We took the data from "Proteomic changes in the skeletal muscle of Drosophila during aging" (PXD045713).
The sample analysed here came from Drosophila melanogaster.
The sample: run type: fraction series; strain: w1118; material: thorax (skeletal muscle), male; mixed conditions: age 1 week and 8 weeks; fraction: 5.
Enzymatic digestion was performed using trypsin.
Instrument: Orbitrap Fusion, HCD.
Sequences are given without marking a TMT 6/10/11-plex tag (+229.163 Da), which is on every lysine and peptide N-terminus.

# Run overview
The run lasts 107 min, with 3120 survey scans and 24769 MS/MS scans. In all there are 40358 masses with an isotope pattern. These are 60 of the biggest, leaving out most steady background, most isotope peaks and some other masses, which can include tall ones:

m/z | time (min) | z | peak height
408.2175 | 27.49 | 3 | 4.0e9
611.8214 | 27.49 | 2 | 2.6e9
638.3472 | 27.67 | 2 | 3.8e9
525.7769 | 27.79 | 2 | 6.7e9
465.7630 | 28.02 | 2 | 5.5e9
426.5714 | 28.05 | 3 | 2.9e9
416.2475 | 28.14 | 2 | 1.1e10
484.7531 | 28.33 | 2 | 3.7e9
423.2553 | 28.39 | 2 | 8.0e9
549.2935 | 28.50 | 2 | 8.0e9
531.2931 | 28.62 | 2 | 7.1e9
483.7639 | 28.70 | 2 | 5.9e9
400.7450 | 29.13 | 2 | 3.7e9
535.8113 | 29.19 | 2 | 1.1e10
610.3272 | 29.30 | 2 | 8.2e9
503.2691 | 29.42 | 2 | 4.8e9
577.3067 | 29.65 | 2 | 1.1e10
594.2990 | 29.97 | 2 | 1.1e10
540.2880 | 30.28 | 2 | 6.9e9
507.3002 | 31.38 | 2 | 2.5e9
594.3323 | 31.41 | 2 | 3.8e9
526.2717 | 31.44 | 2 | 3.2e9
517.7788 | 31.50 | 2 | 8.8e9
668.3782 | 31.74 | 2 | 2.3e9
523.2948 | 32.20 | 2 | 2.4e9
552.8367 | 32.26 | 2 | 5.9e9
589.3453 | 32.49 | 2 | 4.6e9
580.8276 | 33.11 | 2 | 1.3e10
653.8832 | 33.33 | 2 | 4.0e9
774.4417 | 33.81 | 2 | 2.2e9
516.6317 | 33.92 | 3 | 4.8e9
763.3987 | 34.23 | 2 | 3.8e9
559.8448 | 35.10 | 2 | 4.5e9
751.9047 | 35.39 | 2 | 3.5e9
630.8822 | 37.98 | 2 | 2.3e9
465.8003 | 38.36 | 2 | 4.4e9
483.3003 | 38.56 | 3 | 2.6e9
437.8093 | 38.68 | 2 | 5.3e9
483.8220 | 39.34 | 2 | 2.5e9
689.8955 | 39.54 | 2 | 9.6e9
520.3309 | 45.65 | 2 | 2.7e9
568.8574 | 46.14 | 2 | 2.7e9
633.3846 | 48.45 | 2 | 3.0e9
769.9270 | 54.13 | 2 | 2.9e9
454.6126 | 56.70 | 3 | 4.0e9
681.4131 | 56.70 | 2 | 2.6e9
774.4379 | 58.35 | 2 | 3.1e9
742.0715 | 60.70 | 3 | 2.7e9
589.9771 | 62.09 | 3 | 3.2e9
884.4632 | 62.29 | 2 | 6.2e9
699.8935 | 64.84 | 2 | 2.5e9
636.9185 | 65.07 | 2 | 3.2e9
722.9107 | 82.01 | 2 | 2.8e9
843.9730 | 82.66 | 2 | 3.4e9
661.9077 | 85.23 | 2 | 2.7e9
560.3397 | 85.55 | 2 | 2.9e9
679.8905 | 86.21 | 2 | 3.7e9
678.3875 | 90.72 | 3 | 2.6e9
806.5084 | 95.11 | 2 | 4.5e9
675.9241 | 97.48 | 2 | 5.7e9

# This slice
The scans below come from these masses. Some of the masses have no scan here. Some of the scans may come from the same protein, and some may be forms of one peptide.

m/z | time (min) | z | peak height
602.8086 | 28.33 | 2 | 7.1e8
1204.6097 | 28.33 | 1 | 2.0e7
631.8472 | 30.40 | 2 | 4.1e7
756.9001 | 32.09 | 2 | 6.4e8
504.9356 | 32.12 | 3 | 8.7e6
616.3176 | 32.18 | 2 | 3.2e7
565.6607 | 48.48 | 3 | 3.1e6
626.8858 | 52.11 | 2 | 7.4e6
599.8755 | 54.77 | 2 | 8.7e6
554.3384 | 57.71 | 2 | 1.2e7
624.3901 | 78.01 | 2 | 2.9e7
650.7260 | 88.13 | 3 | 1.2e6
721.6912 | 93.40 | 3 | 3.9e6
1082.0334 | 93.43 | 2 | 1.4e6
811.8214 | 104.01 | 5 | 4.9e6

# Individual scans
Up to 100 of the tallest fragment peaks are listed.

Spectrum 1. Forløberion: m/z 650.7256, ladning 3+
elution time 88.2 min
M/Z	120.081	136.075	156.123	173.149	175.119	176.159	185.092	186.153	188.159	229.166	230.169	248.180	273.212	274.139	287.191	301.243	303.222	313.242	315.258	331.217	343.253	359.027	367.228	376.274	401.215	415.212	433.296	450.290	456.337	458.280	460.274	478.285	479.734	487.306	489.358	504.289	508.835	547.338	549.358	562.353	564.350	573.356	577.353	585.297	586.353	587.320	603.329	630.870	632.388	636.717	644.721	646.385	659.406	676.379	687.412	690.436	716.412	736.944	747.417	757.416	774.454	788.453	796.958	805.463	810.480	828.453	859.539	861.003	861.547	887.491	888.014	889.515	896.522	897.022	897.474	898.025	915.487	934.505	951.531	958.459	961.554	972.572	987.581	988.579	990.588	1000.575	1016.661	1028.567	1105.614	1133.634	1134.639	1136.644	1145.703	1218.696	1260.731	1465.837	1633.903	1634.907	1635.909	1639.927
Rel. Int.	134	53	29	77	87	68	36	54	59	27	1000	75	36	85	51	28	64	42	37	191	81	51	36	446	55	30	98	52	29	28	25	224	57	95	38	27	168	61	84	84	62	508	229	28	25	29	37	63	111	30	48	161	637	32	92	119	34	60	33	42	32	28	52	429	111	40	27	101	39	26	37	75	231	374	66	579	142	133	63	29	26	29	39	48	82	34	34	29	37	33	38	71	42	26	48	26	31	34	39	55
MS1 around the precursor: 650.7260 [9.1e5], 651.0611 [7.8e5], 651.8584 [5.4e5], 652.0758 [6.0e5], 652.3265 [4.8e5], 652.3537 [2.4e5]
Sequence: TFVIDEKPWK
Conf.: very strong, 99%
Labelled peaks: 120.08: Imm-F; 230.17: whole tag; 303.22: a(1); 331.22: b(1); 376.27: y(1); 450.29: a(2); 460.27: b(2)-H2O; 478.29: b(2); 487.31: internal EK; 508.84: y(4)^2+; 549.36: a(3); 562.35: y(2); 564.35: y(5)-H2O^2+; 573.36: y(5)^2+; 577.35: b(3); 630.87: y(6)^2+; 644.72: parent-H2O^3+; 646.39: b(7)^2+; 659.41: y(3); 687.41: y(7)^2+; 690.44: b(4); 736.94: y(8)^2+; 805.46: b(5); 810.48: y(9)^2+; 934.51: b(6); 1016.66: y(4); 1145.70: y(5); 1260.73: y(6)

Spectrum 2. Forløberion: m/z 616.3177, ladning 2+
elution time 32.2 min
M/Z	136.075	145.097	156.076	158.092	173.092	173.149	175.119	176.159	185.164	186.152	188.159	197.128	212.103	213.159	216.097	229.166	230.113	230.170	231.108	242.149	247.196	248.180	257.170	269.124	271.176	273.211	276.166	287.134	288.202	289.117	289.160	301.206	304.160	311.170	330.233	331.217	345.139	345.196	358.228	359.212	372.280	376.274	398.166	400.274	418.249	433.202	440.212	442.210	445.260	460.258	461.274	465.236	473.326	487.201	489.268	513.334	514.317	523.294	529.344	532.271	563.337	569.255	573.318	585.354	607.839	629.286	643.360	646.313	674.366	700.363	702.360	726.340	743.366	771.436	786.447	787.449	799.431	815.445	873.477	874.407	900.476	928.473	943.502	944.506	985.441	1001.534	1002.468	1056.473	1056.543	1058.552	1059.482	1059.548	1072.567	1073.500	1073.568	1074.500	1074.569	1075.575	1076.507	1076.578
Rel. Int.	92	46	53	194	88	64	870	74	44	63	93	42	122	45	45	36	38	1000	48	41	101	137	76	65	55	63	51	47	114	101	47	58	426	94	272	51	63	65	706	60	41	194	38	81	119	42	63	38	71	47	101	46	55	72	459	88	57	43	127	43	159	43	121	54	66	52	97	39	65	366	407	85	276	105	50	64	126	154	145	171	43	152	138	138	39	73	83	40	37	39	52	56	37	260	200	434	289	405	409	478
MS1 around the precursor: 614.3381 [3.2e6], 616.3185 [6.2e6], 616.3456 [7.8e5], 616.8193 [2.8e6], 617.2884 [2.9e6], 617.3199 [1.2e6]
Sequence: QMPNVEER
Conf.: very strong, 99%
Labelled peaks: 158.09: y(1)-NH3; 175.12: y(1); 230.17: whole tag; 287.13: y(2)-NH3; 304.16: y(2); 311.17: internal PNV; 330.23: a(1); 358.23: b(1); 433.20: y(3); 440.21: internal PNVE; 442.21: internal MPNV; 461.27: a(2); 489.27: b(2); 532.27: y(4); 569.26: internal PNVEE; 629.29: y(5)-NH3; 646.31: y(5); 700.36: b(4); 726.34: y(6)-NH3; 743.37: y(6); 771.44: a(5); 799.43: b(5); 874.41: y(7); 900.48: a(6); 928.47: b(6)

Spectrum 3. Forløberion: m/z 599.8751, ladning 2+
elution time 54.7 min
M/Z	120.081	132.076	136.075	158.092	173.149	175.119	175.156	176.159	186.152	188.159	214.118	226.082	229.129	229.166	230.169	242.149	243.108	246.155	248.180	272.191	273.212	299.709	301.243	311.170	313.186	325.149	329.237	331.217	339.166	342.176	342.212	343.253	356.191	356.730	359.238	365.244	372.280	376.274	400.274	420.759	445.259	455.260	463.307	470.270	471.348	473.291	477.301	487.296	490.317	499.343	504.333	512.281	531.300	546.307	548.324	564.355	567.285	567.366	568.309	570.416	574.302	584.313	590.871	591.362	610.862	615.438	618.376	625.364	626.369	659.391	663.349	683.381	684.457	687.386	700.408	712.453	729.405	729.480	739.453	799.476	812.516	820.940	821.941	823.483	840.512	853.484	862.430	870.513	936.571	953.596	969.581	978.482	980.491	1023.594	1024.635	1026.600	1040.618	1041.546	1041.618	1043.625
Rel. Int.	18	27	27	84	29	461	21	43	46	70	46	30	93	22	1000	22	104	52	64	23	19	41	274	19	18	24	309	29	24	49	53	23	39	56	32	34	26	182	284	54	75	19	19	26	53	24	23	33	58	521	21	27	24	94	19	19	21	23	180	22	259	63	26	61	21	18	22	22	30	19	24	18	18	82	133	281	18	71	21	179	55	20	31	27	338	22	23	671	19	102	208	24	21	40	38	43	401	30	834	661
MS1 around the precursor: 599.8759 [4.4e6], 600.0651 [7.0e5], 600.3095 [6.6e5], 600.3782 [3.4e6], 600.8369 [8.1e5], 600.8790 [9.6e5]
Sequence: VAVVNQLAR
Conf.: very strong, 99%
Labelled peaks: 158.09: y(1)-NH3; 175.12: y(1); 214.12: internal VN; 229.13: y(2)-NH3; 230.17: whole tag; 242.15: internal QL; 243.11: internal NQ; 246.16: y(2); 301.24: a(1); 313.19: internal VVN; 329.24: b(1); 342.18: internal VNQ; 342.21: y(3)-NH3; 356.19: internal NQL; 359.24: y(3); 372.28: a(2); 400.27: b(2); 455.26: internal VNQL; 470.27: y(4)-NH3; 471.35: a(3); 487.30: y(4); 499.34: b(3); 584.31: y(5)-NH3; 590.87: parent-H2O^2+; 591.36: parent-NH3^2+; 683.38: y(6)-NH3; 684.46: a(5); 700.41: y(6); 712.45: b(5); 799.48: y(7); 812.52: a(6); 823.48: b(6)-NH3; 840.51: b(6); 853.48: y(8)-NH3; 870.51: y(8); 936.57: b(7)-NH3; 953.60: b(7); 1024.64: b(8)

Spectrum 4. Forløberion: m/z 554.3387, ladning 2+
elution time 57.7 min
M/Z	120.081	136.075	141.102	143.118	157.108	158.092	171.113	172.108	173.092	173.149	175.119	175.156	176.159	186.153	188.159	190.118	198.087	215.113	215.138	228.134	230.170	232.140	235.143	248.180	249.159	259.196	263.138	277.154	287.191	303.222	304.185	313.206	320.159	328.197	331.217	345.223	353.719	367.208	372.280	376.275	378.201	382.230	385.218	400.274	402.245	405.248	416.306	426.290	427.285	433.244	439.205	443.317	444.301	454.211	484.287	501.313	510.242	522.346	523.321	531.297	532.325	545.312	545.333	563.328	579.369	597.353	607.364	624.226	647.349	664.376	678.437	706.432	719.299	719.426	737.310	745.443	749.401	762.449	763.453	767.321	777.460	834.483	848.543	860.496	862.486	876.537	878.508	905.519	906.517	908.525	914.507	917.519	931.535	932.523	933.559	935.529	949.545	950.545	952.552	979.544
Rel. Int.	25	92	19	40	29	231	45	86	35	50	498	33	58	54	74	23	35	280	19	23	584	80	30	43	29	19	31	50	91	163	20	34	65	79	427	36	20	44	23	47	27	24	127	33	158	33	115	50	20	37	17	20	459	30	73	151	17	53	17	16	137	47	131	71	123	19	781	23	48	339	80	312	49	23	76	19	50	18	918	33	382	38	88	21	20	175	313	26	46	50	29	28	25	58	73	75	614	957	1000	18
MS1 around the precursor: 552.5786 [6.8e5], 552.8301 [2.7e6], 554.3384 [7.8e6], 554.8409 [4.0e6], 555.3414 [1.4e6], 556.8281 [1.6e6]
Sequence: TIYVGLGR
Conf.: very strong, 99%
Labelled peaks: 136.08: Imm-Y; 143.12: internal GL-CO; 157.11: y(1)-H2O; 158.09: y(1)-NH3; 171.11: internal GL; 175.12: y(1); 215.11: y(2)-NH3; 228.13: internal GLG; 230.17: whole tag; 232.14: y(2); 235.14: internal YV-CO; 249.16: internal IY-CO; 263.14: internal YV; 277.15: internal IY; 303.22: a(1); 320.16: internal YVG; 328.20: y(3)-NH3; 331.22: b(1); 345.22: y(3); 385.22: y(4)-NH3; 402.25: y(4); 416.31: a(2); 426.29: b(2)-H2O; 433.24: internal IYVG; 444.30: b(2); 484.29: y(5)-NH3; 501.31: y(5); 545.33: parent-H2O^2+; 579.37: a(3); 607.36: b(3); 647.35: y(6)-NH3; 664.38: y(6); 678.44: a(4); 706.43: b(4); 745.44: b(5)-H2O; 763.45: b(5); 777.46: y(7); 848.54: a(6); 876.54: b(6); 933.56: b(7)

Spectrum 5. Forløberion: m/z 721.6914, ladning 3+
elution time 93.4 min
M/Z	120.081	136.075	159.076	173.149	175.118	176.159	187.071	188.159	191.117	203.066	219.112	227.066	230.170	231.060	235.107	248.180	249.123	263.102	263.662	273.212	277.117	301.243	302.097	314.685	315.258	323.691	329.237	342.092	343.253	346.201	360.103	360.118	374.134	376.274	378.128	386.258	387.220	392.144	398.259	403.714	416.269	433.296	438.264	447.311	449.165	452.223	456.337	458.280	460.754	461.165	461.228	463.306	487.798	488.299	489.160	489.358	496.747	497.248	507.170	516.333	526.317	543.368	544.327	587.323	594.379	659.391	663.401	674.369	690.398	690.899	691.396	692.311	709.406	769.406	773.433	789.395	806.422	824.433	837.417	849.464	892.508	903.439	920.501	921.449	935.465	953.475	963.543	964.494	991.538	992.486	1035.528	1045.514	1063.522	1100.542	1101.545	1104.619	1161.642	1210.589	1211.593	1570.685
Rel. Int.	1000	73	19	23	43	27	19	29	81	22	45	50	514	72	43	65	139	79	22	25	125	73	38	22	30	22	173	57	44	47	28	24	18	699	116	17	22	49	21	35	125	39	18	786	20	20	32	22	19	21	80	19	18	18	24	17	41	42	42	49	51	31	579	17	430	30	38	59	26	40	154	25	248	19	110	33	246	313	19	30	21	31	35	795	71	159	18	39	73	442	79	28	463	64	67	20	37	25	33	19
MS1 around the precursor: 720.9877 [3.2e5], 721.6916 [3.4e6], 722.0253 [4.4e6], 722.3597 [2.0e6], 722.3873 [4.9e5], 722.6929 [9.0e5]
Sequence: VSQFDDAAFEDDFAK
Conf.: very strong, 99%
Labelled peaks: 120.08: Imm-F; 159.08: internal DA-CO; 187.07: internal DA; 191.12: internal AF-CO; 203.07: internal DD-CO; 219.11: internal AF; 230.17: whole tag; 231.06: internal DD; 235.11: internal FD-CO; 249.12: internal FE-CO; 263.10: internal FD; 277.12: internal FE; 301.24: a(1); 302.10: internal DDA; 329.24: b(1); 342.09: internal EDD-H2O; 346.20: y(4)-H2O^2+; 360.10: internal EDD; 374.13: internal FED-H2O; 376.27: y(1); 378.13: internal FDD; 392.14: internal FED; 398.26: b(2)-H2O; 403.71: y(5)-H2O^2+; 416.27: b(2); 447.31: y(2); 449.17: internal FDDA; 507.17: internal FEDD; 516.33: a(3); 526.32: b(3)-H2O; 544.33: b(3); 594.38: y(3); 663.40: a(4); 674.37: b(4)-NH3; 691.40: b(4); 709.41: y(4); 789.40: b(5)-NH3; 806.42: b(5); 824.43: y(5); 903.44: b(6)-H2O; 921.45: b(6); 935.47: y(6)-H2O; 953.48: y(6); 964.49: a(7); 992.49: b(7); 1035.53: a(8); 1045.51: b(8)-H2O; 1063.52: b(8); 1100.54: y(7); 1101.55: y(7) isotope; 1210.59: b(9); 1211.59: b(9) isotope

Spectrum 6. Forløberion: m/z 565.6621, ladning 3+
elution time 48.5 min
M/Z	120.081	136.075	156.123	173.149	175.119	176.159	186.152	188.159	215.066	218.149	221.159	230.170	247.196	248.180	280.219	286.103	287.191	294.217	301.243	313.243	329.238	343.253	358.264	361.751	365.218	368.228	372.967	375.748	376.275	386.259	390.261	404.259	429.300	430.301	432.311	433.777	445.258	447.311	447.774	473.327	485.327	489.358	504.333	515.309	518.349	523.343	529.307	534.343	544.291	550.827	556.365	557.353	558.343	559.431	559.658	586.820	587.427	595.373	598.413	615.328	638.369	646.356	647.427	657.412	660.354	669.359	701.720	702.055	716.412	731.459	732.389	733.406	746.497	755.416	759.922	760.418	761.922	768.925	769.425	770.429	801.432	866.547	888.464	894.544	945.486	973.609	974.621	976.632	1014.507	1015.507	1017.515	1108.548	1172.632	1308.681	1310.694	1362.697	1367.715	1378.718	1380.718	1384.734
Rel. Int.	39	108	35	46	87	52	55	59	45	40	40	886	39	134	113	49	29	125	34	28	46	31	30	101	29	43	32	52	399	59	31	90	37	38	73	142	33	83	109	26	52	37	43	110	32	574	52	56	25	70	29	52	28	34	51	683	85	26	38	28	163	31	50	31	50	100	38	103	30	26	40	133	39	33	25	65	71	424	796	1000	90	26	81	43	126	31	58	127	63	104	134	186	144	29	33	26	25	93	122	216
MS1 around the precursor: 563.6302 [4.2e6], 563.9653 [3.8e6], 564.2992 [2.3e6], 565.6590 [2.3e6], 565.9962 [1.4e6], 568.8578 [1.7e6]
Sequence: KYGSYDFK
Conf.: very strong, 99%
Labelled peaks: 120.08: Imm-F; 136.08: Imm-Y; 230.17: whole tag; 294.22: b(1)^2+; 358.26: y(1)-H2O; 375.75: b(2)^2+; 376.28: y(1); 404.26: b(3)^2+; 447.77: b(4)^2+; 523.34: y(2); 529.31: b(5)^2+; 559.43: a(1); 559.66: parent-H2O^3+; 586.82: b(6)^2+; 587.43: b(1); 638.37: y(3); 660.35: b(7)^2+; 801.43: y(4); 866.55: a(4); 888.46: y(5); 894.54: b(4); 945.49: y(6); 1108.55: y(7); 1172.63: b(6)

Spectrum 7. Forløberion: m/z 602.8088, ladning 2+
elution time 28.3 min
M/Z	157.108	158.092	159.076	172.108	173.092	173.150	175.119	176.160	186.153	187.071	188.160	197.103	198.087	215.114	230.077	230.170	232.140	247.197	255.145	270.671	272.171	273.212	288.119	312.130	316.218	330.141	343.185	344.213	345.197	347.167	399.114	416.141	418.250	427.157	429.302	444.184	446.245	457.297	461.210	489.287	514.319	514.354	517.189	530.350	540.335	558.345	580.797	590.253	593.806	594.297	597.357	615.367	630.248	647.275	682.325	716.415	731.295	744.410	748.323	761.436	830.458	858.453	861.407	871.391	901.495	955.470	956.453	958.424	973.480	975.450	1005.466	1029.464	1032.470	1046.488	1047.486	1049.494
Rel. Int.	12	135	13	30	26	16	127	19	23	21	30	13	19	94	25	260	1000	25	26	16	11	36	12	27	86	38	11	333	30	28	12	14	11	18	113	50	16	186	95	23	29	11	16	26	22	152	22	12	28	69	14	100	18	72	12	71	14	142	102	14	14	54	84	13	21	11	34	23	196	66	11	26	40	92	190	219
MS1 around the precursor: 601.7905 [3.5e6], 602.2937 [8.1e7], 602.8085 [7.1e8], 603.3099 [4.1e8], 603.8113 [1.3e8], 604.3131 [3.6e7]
Sequence: NLTGENDGR
Conf.: very strong, 99%
Labelled peaks: 157.11: y(1)-H2O; 158.09: y(1)-NH3; 159.08: internal TG; 175.12: y(1); 187.07: internal GE; 215.11: y(2)-NH3; 230.08: internal ND; 230.17: whole tag; 232.14: y(2); 288.12: internal TGE; 316.22: a(1); 330.14: y(3)-NH3; 344.21: b(1); 347.17: y(3); 416.14: internal GEND; 429.30: a(2); 444.18: y(4)-NH3; 457.30: b(2); 461.21: y(4); 530.35: a(3); 540.34: b(3)-H2O; 558.35: b(3); 590.25: y(5); 593.81: parent-H2O^2+; 594.30: parent-NH3^2+; 597.36: b(4)-H2O; 615.37: b(4); 630.25: y(6)-NH3; 647.28: y(6); 716.42: a(5); 731.30: y(7)-NH3; 744.41: b(5); 748.32: y(7); 830.46: a(6); 858.45: b(6); 861.41: y(8); 955.47: b(7)-H2O; 956.45: b(7)-NH3; 973.48: b(7)

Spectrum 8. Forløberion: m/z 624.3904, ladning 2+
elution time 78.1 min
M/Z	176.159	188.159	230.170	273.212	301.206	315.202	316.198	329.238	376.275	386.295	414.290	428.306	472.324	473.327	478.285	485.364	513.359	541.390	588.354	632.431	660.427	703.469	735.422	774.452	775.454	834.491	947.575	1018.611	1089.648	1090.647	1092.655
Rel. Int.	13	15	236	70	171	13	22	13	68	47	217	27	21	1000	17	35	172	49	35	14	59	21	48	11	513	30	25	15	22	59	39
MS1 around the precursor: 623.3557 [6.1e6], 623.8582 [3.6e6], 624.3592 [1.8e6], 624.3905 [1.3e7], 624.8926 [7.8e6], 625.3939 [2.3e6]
Sequence: ALVFDPK
Conf.: very strong, 99%
Labelled peaks: 230.17: whole tag; 273.21: a(1); 301.21: b(1); 376.28: y(1); 386.30: a(2); 414.29: b(2); 473.33: y(2); 485.36: a(3); 513.36: b(3); 588.35: y(3); 632.43: a(4); 660.43: b(4); 735.42: y(4); 775.45: b(5); 834.49: y(5); 947.58: y(6)

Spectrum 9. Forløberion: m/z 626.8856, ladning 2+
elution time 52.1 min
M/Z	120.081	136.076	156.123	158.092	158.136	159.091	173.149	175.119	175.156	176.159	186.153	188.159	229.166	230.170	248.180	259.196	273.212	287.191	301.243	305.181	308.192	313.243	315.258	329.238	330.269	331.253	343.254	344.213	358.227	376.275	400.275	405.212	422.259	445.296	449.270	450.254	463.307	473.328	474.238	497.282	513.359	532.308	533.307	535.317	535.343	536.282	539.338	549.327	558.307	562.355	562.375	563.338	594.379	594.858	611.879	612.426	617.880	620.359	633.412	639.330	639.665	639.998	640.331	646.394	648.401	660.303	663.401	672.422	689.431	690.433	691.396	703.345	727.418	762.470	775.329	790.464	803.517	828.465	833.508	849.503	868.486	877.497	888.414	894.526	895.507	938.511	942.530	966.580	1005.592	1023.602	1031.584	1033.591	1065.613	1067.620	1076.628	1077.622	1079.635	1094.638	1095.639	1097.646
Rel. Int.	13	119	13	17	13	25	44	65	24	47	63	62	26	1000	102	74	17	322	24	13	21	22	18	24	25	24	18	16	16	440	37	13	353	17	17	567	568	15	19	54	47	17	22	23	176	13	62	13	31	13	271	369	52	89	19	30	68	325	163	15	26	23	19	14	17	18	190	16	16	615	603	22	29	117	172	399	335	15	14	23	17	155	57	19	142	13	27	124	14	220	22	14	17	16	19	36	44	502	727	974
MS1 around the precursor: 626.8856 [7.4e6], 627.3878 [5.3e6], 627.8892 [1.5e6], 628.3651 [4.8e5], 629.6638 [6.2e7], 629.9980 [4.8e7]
Sequence: GYLGAVSK
Conf.: very strong, 99%
Labelled peaks: 136.08: Imm-Y; 230.17: whole tag; 259.20: a(1); 287.19: b(1); 376.28: y(1); 405.21: internal YLGA; 422.26: a(2); 445.30: y(2)-H2O; 450.25: b(2); 463.31: y(2); 535.34: a(3); 562.38: y(3); 563.34: b(3); 617.88: parent-H2O^2+; 620.36: b(4); 633.41: y(4); 663.40: a(5); 672.42: y(5)-H2O; 690.43: y(5); 691.40: b(5); 762.47: a(6); 790.46: b(6); 803.52: y(6); 849.50: a(7); 877.50: b(7); 966.58: y(7)

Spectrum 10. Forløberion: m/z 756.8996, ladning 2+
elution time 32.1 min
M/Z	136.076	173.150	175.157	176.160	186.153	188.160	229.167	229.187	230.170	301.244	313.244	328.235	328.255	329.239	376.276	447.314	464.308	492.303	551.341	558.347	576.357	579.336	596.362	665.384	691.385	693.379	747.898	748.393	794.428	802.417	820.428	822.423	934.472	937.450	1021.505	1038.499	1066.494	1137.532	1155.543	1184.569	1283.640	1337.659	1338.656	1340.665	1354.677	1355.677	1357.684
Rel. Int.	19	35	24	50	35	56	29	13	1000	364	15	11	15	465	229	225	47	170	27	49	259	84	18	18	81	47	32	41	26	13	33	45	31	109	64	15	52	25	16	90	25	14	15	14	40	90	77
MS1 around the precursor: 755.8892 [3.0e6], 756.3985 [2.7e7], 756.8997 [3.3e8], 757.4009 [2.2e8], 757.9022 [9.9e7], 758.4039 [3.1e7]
Sequence: VYSNEDEAK
Conf.: very strong, 99%
Labelled peaks: 136.08: Imm-Y; 230.17: whole tag; 301.24: a(1); 329.24: b(1); 376.28: y(1); 447.31: y(2); 464.31: a(2); 492.30: b(2); 551.34: a(3); 558.35: y(3)-H2O; 576.36: y(3); 579.34: b(3); 665.38: a(4); 691.39: y(4); 693.38: b(4); 747.90: parent-H2O^2+; 748.39: parent-NH3^2+; 794.43: a(5); 802.42: y(5)-H2O; 820.43: y(5); 822.42: b(5); 934.47: y(6); 937.45: b(6); 1021.51: y(7); 1038.50: a(7); 1066.49: b(7); 1137.53: b(8); 1184.57: y(8)

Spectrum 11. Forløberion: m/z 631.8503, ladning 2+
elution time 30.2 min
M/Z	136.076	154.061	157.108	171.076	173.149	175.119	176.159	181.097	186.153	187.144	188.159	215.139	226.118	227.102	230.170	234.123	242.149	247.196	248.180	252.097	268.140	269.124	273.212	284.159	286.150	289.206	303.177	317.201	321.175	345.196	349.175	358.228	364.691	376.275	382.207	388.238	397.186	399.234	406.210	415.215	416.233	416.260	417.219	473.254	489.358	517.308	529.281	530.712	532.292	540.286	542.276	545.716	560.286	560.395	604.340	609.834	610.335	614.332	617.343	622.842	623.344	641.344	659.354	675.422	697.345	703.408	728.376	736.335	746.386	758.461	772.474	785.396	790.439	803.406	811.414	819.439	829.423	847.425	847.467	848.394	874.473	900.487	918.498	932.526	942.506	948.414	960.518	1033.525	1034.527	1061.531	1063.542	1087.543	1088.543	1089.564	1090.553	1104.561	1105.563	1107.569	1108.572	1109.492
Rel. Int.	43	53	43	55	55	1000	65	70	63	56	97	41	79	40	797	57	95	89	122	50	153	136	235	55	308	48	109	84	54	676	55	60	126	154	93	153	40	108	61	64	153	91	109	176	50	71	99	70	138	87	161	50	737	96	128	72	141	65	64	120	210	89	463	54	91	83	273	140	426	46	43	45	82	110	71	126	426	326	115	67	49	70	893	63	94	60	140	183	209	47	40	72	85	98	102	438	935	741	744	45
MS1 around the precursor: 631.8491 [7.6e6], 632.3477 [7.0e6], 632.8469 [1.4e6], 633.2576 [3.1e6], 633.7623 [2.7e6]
Sequence: DAGSVSTLQR
Conf.: very strong, 99%
Labelled peaks: 157.11: y(1)-H2O; 175.12: y(1); 187.14: internal TL-CO; 215.14: internal TL; 230.17: whole tag; 242.15: internal LQ; 286.15: y(2)-NH3; 303.18: y(2); 317.20: a(1); 345.20: b(1); 388.24: a(2); 399.23: y(3)-NH3; 416.23: b(2); 416.26: y(3); 473.25: b(3); 517.31: y(4); 532.29: a(4); 542.28: b(4)-H2O; 560.29: b(4); 604.34: y(5); 622.84: parent-H2O^2+; 641.34: b(5)-H2O; 659.35: b(5); 703.41: y(6); 728.38: b(6)-H2O; 746.39: b(6); 790.44: y(7); 819.44: a(7); 829.42: b(7)-H2O; 847.43: b(7); 847.47: y(8); 900.49: y(9)-H2O; 918.50: y(9); 932.53: a(8); 942.51: b(8)-H2O; 960.52: b(8)

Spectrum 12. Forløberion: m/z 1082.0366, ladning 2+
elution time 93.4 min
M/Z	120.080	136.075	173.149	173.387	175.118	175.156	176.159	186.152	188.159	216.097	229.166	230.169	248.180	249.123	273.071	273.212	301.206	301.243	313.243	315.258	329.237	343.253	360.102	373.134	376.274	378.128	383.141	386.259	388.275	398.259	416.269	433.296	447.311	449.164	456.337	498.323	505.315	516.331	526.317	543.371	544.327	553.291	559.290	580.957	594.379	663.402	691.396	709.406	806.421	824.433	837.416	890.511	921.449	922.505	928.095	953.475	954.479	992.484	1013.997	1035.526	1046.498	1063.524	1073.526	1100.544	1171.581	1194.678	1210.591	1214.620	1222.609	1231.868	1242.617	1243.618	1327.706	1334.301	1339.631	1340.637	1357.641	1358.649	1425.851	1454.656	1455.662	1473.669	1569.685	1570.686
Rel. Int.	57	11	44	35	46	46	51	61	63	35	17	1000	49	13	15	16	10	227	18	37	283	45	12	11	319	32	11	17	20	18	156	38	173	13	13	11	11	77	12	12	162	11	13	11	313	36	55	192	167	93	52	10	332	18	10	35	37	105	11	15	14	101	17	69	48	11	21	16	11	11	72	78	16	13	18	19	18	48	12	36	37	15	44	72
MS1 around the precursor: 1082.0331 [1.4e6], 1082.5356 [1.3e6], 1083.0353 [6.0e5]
The same neutral mass as scan 5, in a different charge state and at about the same time. The peaks in common include scan 5's b(9), y(1), y(2), y(3), y(4), y(5), y(6) and y(7).
Sequence: VSQFDDAAFEDDFAK
Conf.: very strong, 99%
Labelled peaks: 120.08: Imm-F; 216.10: internal SQ; 230.17: whole tag; 301.24: a(1); 329.24: b(1); 360.10: internal EDD; 373.13: internal DDAA; 376.27: y(1); 378.13: internal FDD; 388.28: a(2); 398.26: b(2)-H2O; 416.27: b(2); 447.31: y(2); 449.16: internal FDDA; 516.33: a(3); 526.32: b(3)-H2O; 544.33: b(3); 594.38: y(3); 663.40: a(4); 691.40: b(4); 709.41: y(4); 806.42: b(5); 824.43: y(5); 921.45: b(6); 953.48: y(6); 954.48: y(6) isotope; 992.48: b(7); 1035.53: a(8); 1046.50: b(8)-NH3; 1063.52: b(8); 1073.53: parent-NH3^2+; 1100.54: y(7); 1171.58: y(8); 1210.59: b(9); 1242.62: y(9); 1243.62: y(9) isotope; 1339.63: b(10); 1340.64: b(10) isotope; 1357.64: y(10); 1454.66: b(11); 1455.66: b(11) isotope; 1569.69: b(12); 1570.69: b(12) isotope

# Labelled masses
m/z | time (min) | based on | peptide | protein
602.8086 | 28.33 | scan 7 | NLTGENDGR | PMCA
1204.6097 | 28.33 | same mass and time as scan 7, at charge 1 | NLTGENDGR | PMCA
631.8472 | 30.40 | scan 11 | DAGSVSTLQR | beta-Spec
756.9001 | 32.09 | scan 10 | VYSNEDEAK | eEF1gamma
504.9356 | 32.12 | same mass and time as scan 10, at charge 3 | VYSNEDEAK | eEF1gamma
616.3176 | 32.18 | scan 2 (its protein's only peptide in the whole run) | QMPNVEER | Septin4 (rests on one peptide)
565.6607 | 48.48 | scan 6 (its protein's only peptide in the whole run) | KYGSYDFK | FI04003p (B9EQR0) (rests on one peptide)
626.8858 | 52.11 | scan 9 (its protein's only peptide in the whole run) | GYLGAVSK | FI24119p1 (T1W1X8) (rests on one peptide)
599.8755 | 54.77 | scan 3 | VAVVNQLAR | beta-Spec
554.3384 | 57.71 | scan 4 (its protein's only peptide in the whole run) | TIYVGLGR | GH27759p (Q9VZJ2) (rests on one peptide)
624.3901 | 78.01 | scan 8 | ALVFDPK | eEF1gamma
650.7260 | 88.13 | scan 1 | TFVIDEKPWK | PMCA
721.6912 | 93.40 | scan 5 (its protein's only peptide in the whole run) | VSQFDDAAFEDDFAK | Dab (rests on one peptide)
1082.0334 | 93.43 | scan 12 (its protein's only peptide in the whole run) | VSQFDDAAFEDDFAK | Dab (rests on one peptide)
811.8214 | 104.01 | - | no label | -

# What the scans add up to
- Scans 1 and 7: 2 peptides of Calcium-transporting ATPase (PMCA, Q59DP9). These scans cover residues 293-301 and 384-393 of its 1255 residues.
- Scans 3 and 11: 2 peptides of Spectrin beta chain (beta-Spec, Q00963). These scans cover residues 902-910 and 1836-1845 of its 2291 residues.
- Scans 8 and 10: 2 peptides of Elongation factor 1-gamma (eEF1gamma, Q9NJH0). These scans cover residues 209-215 and 292-300 of its 431 residues.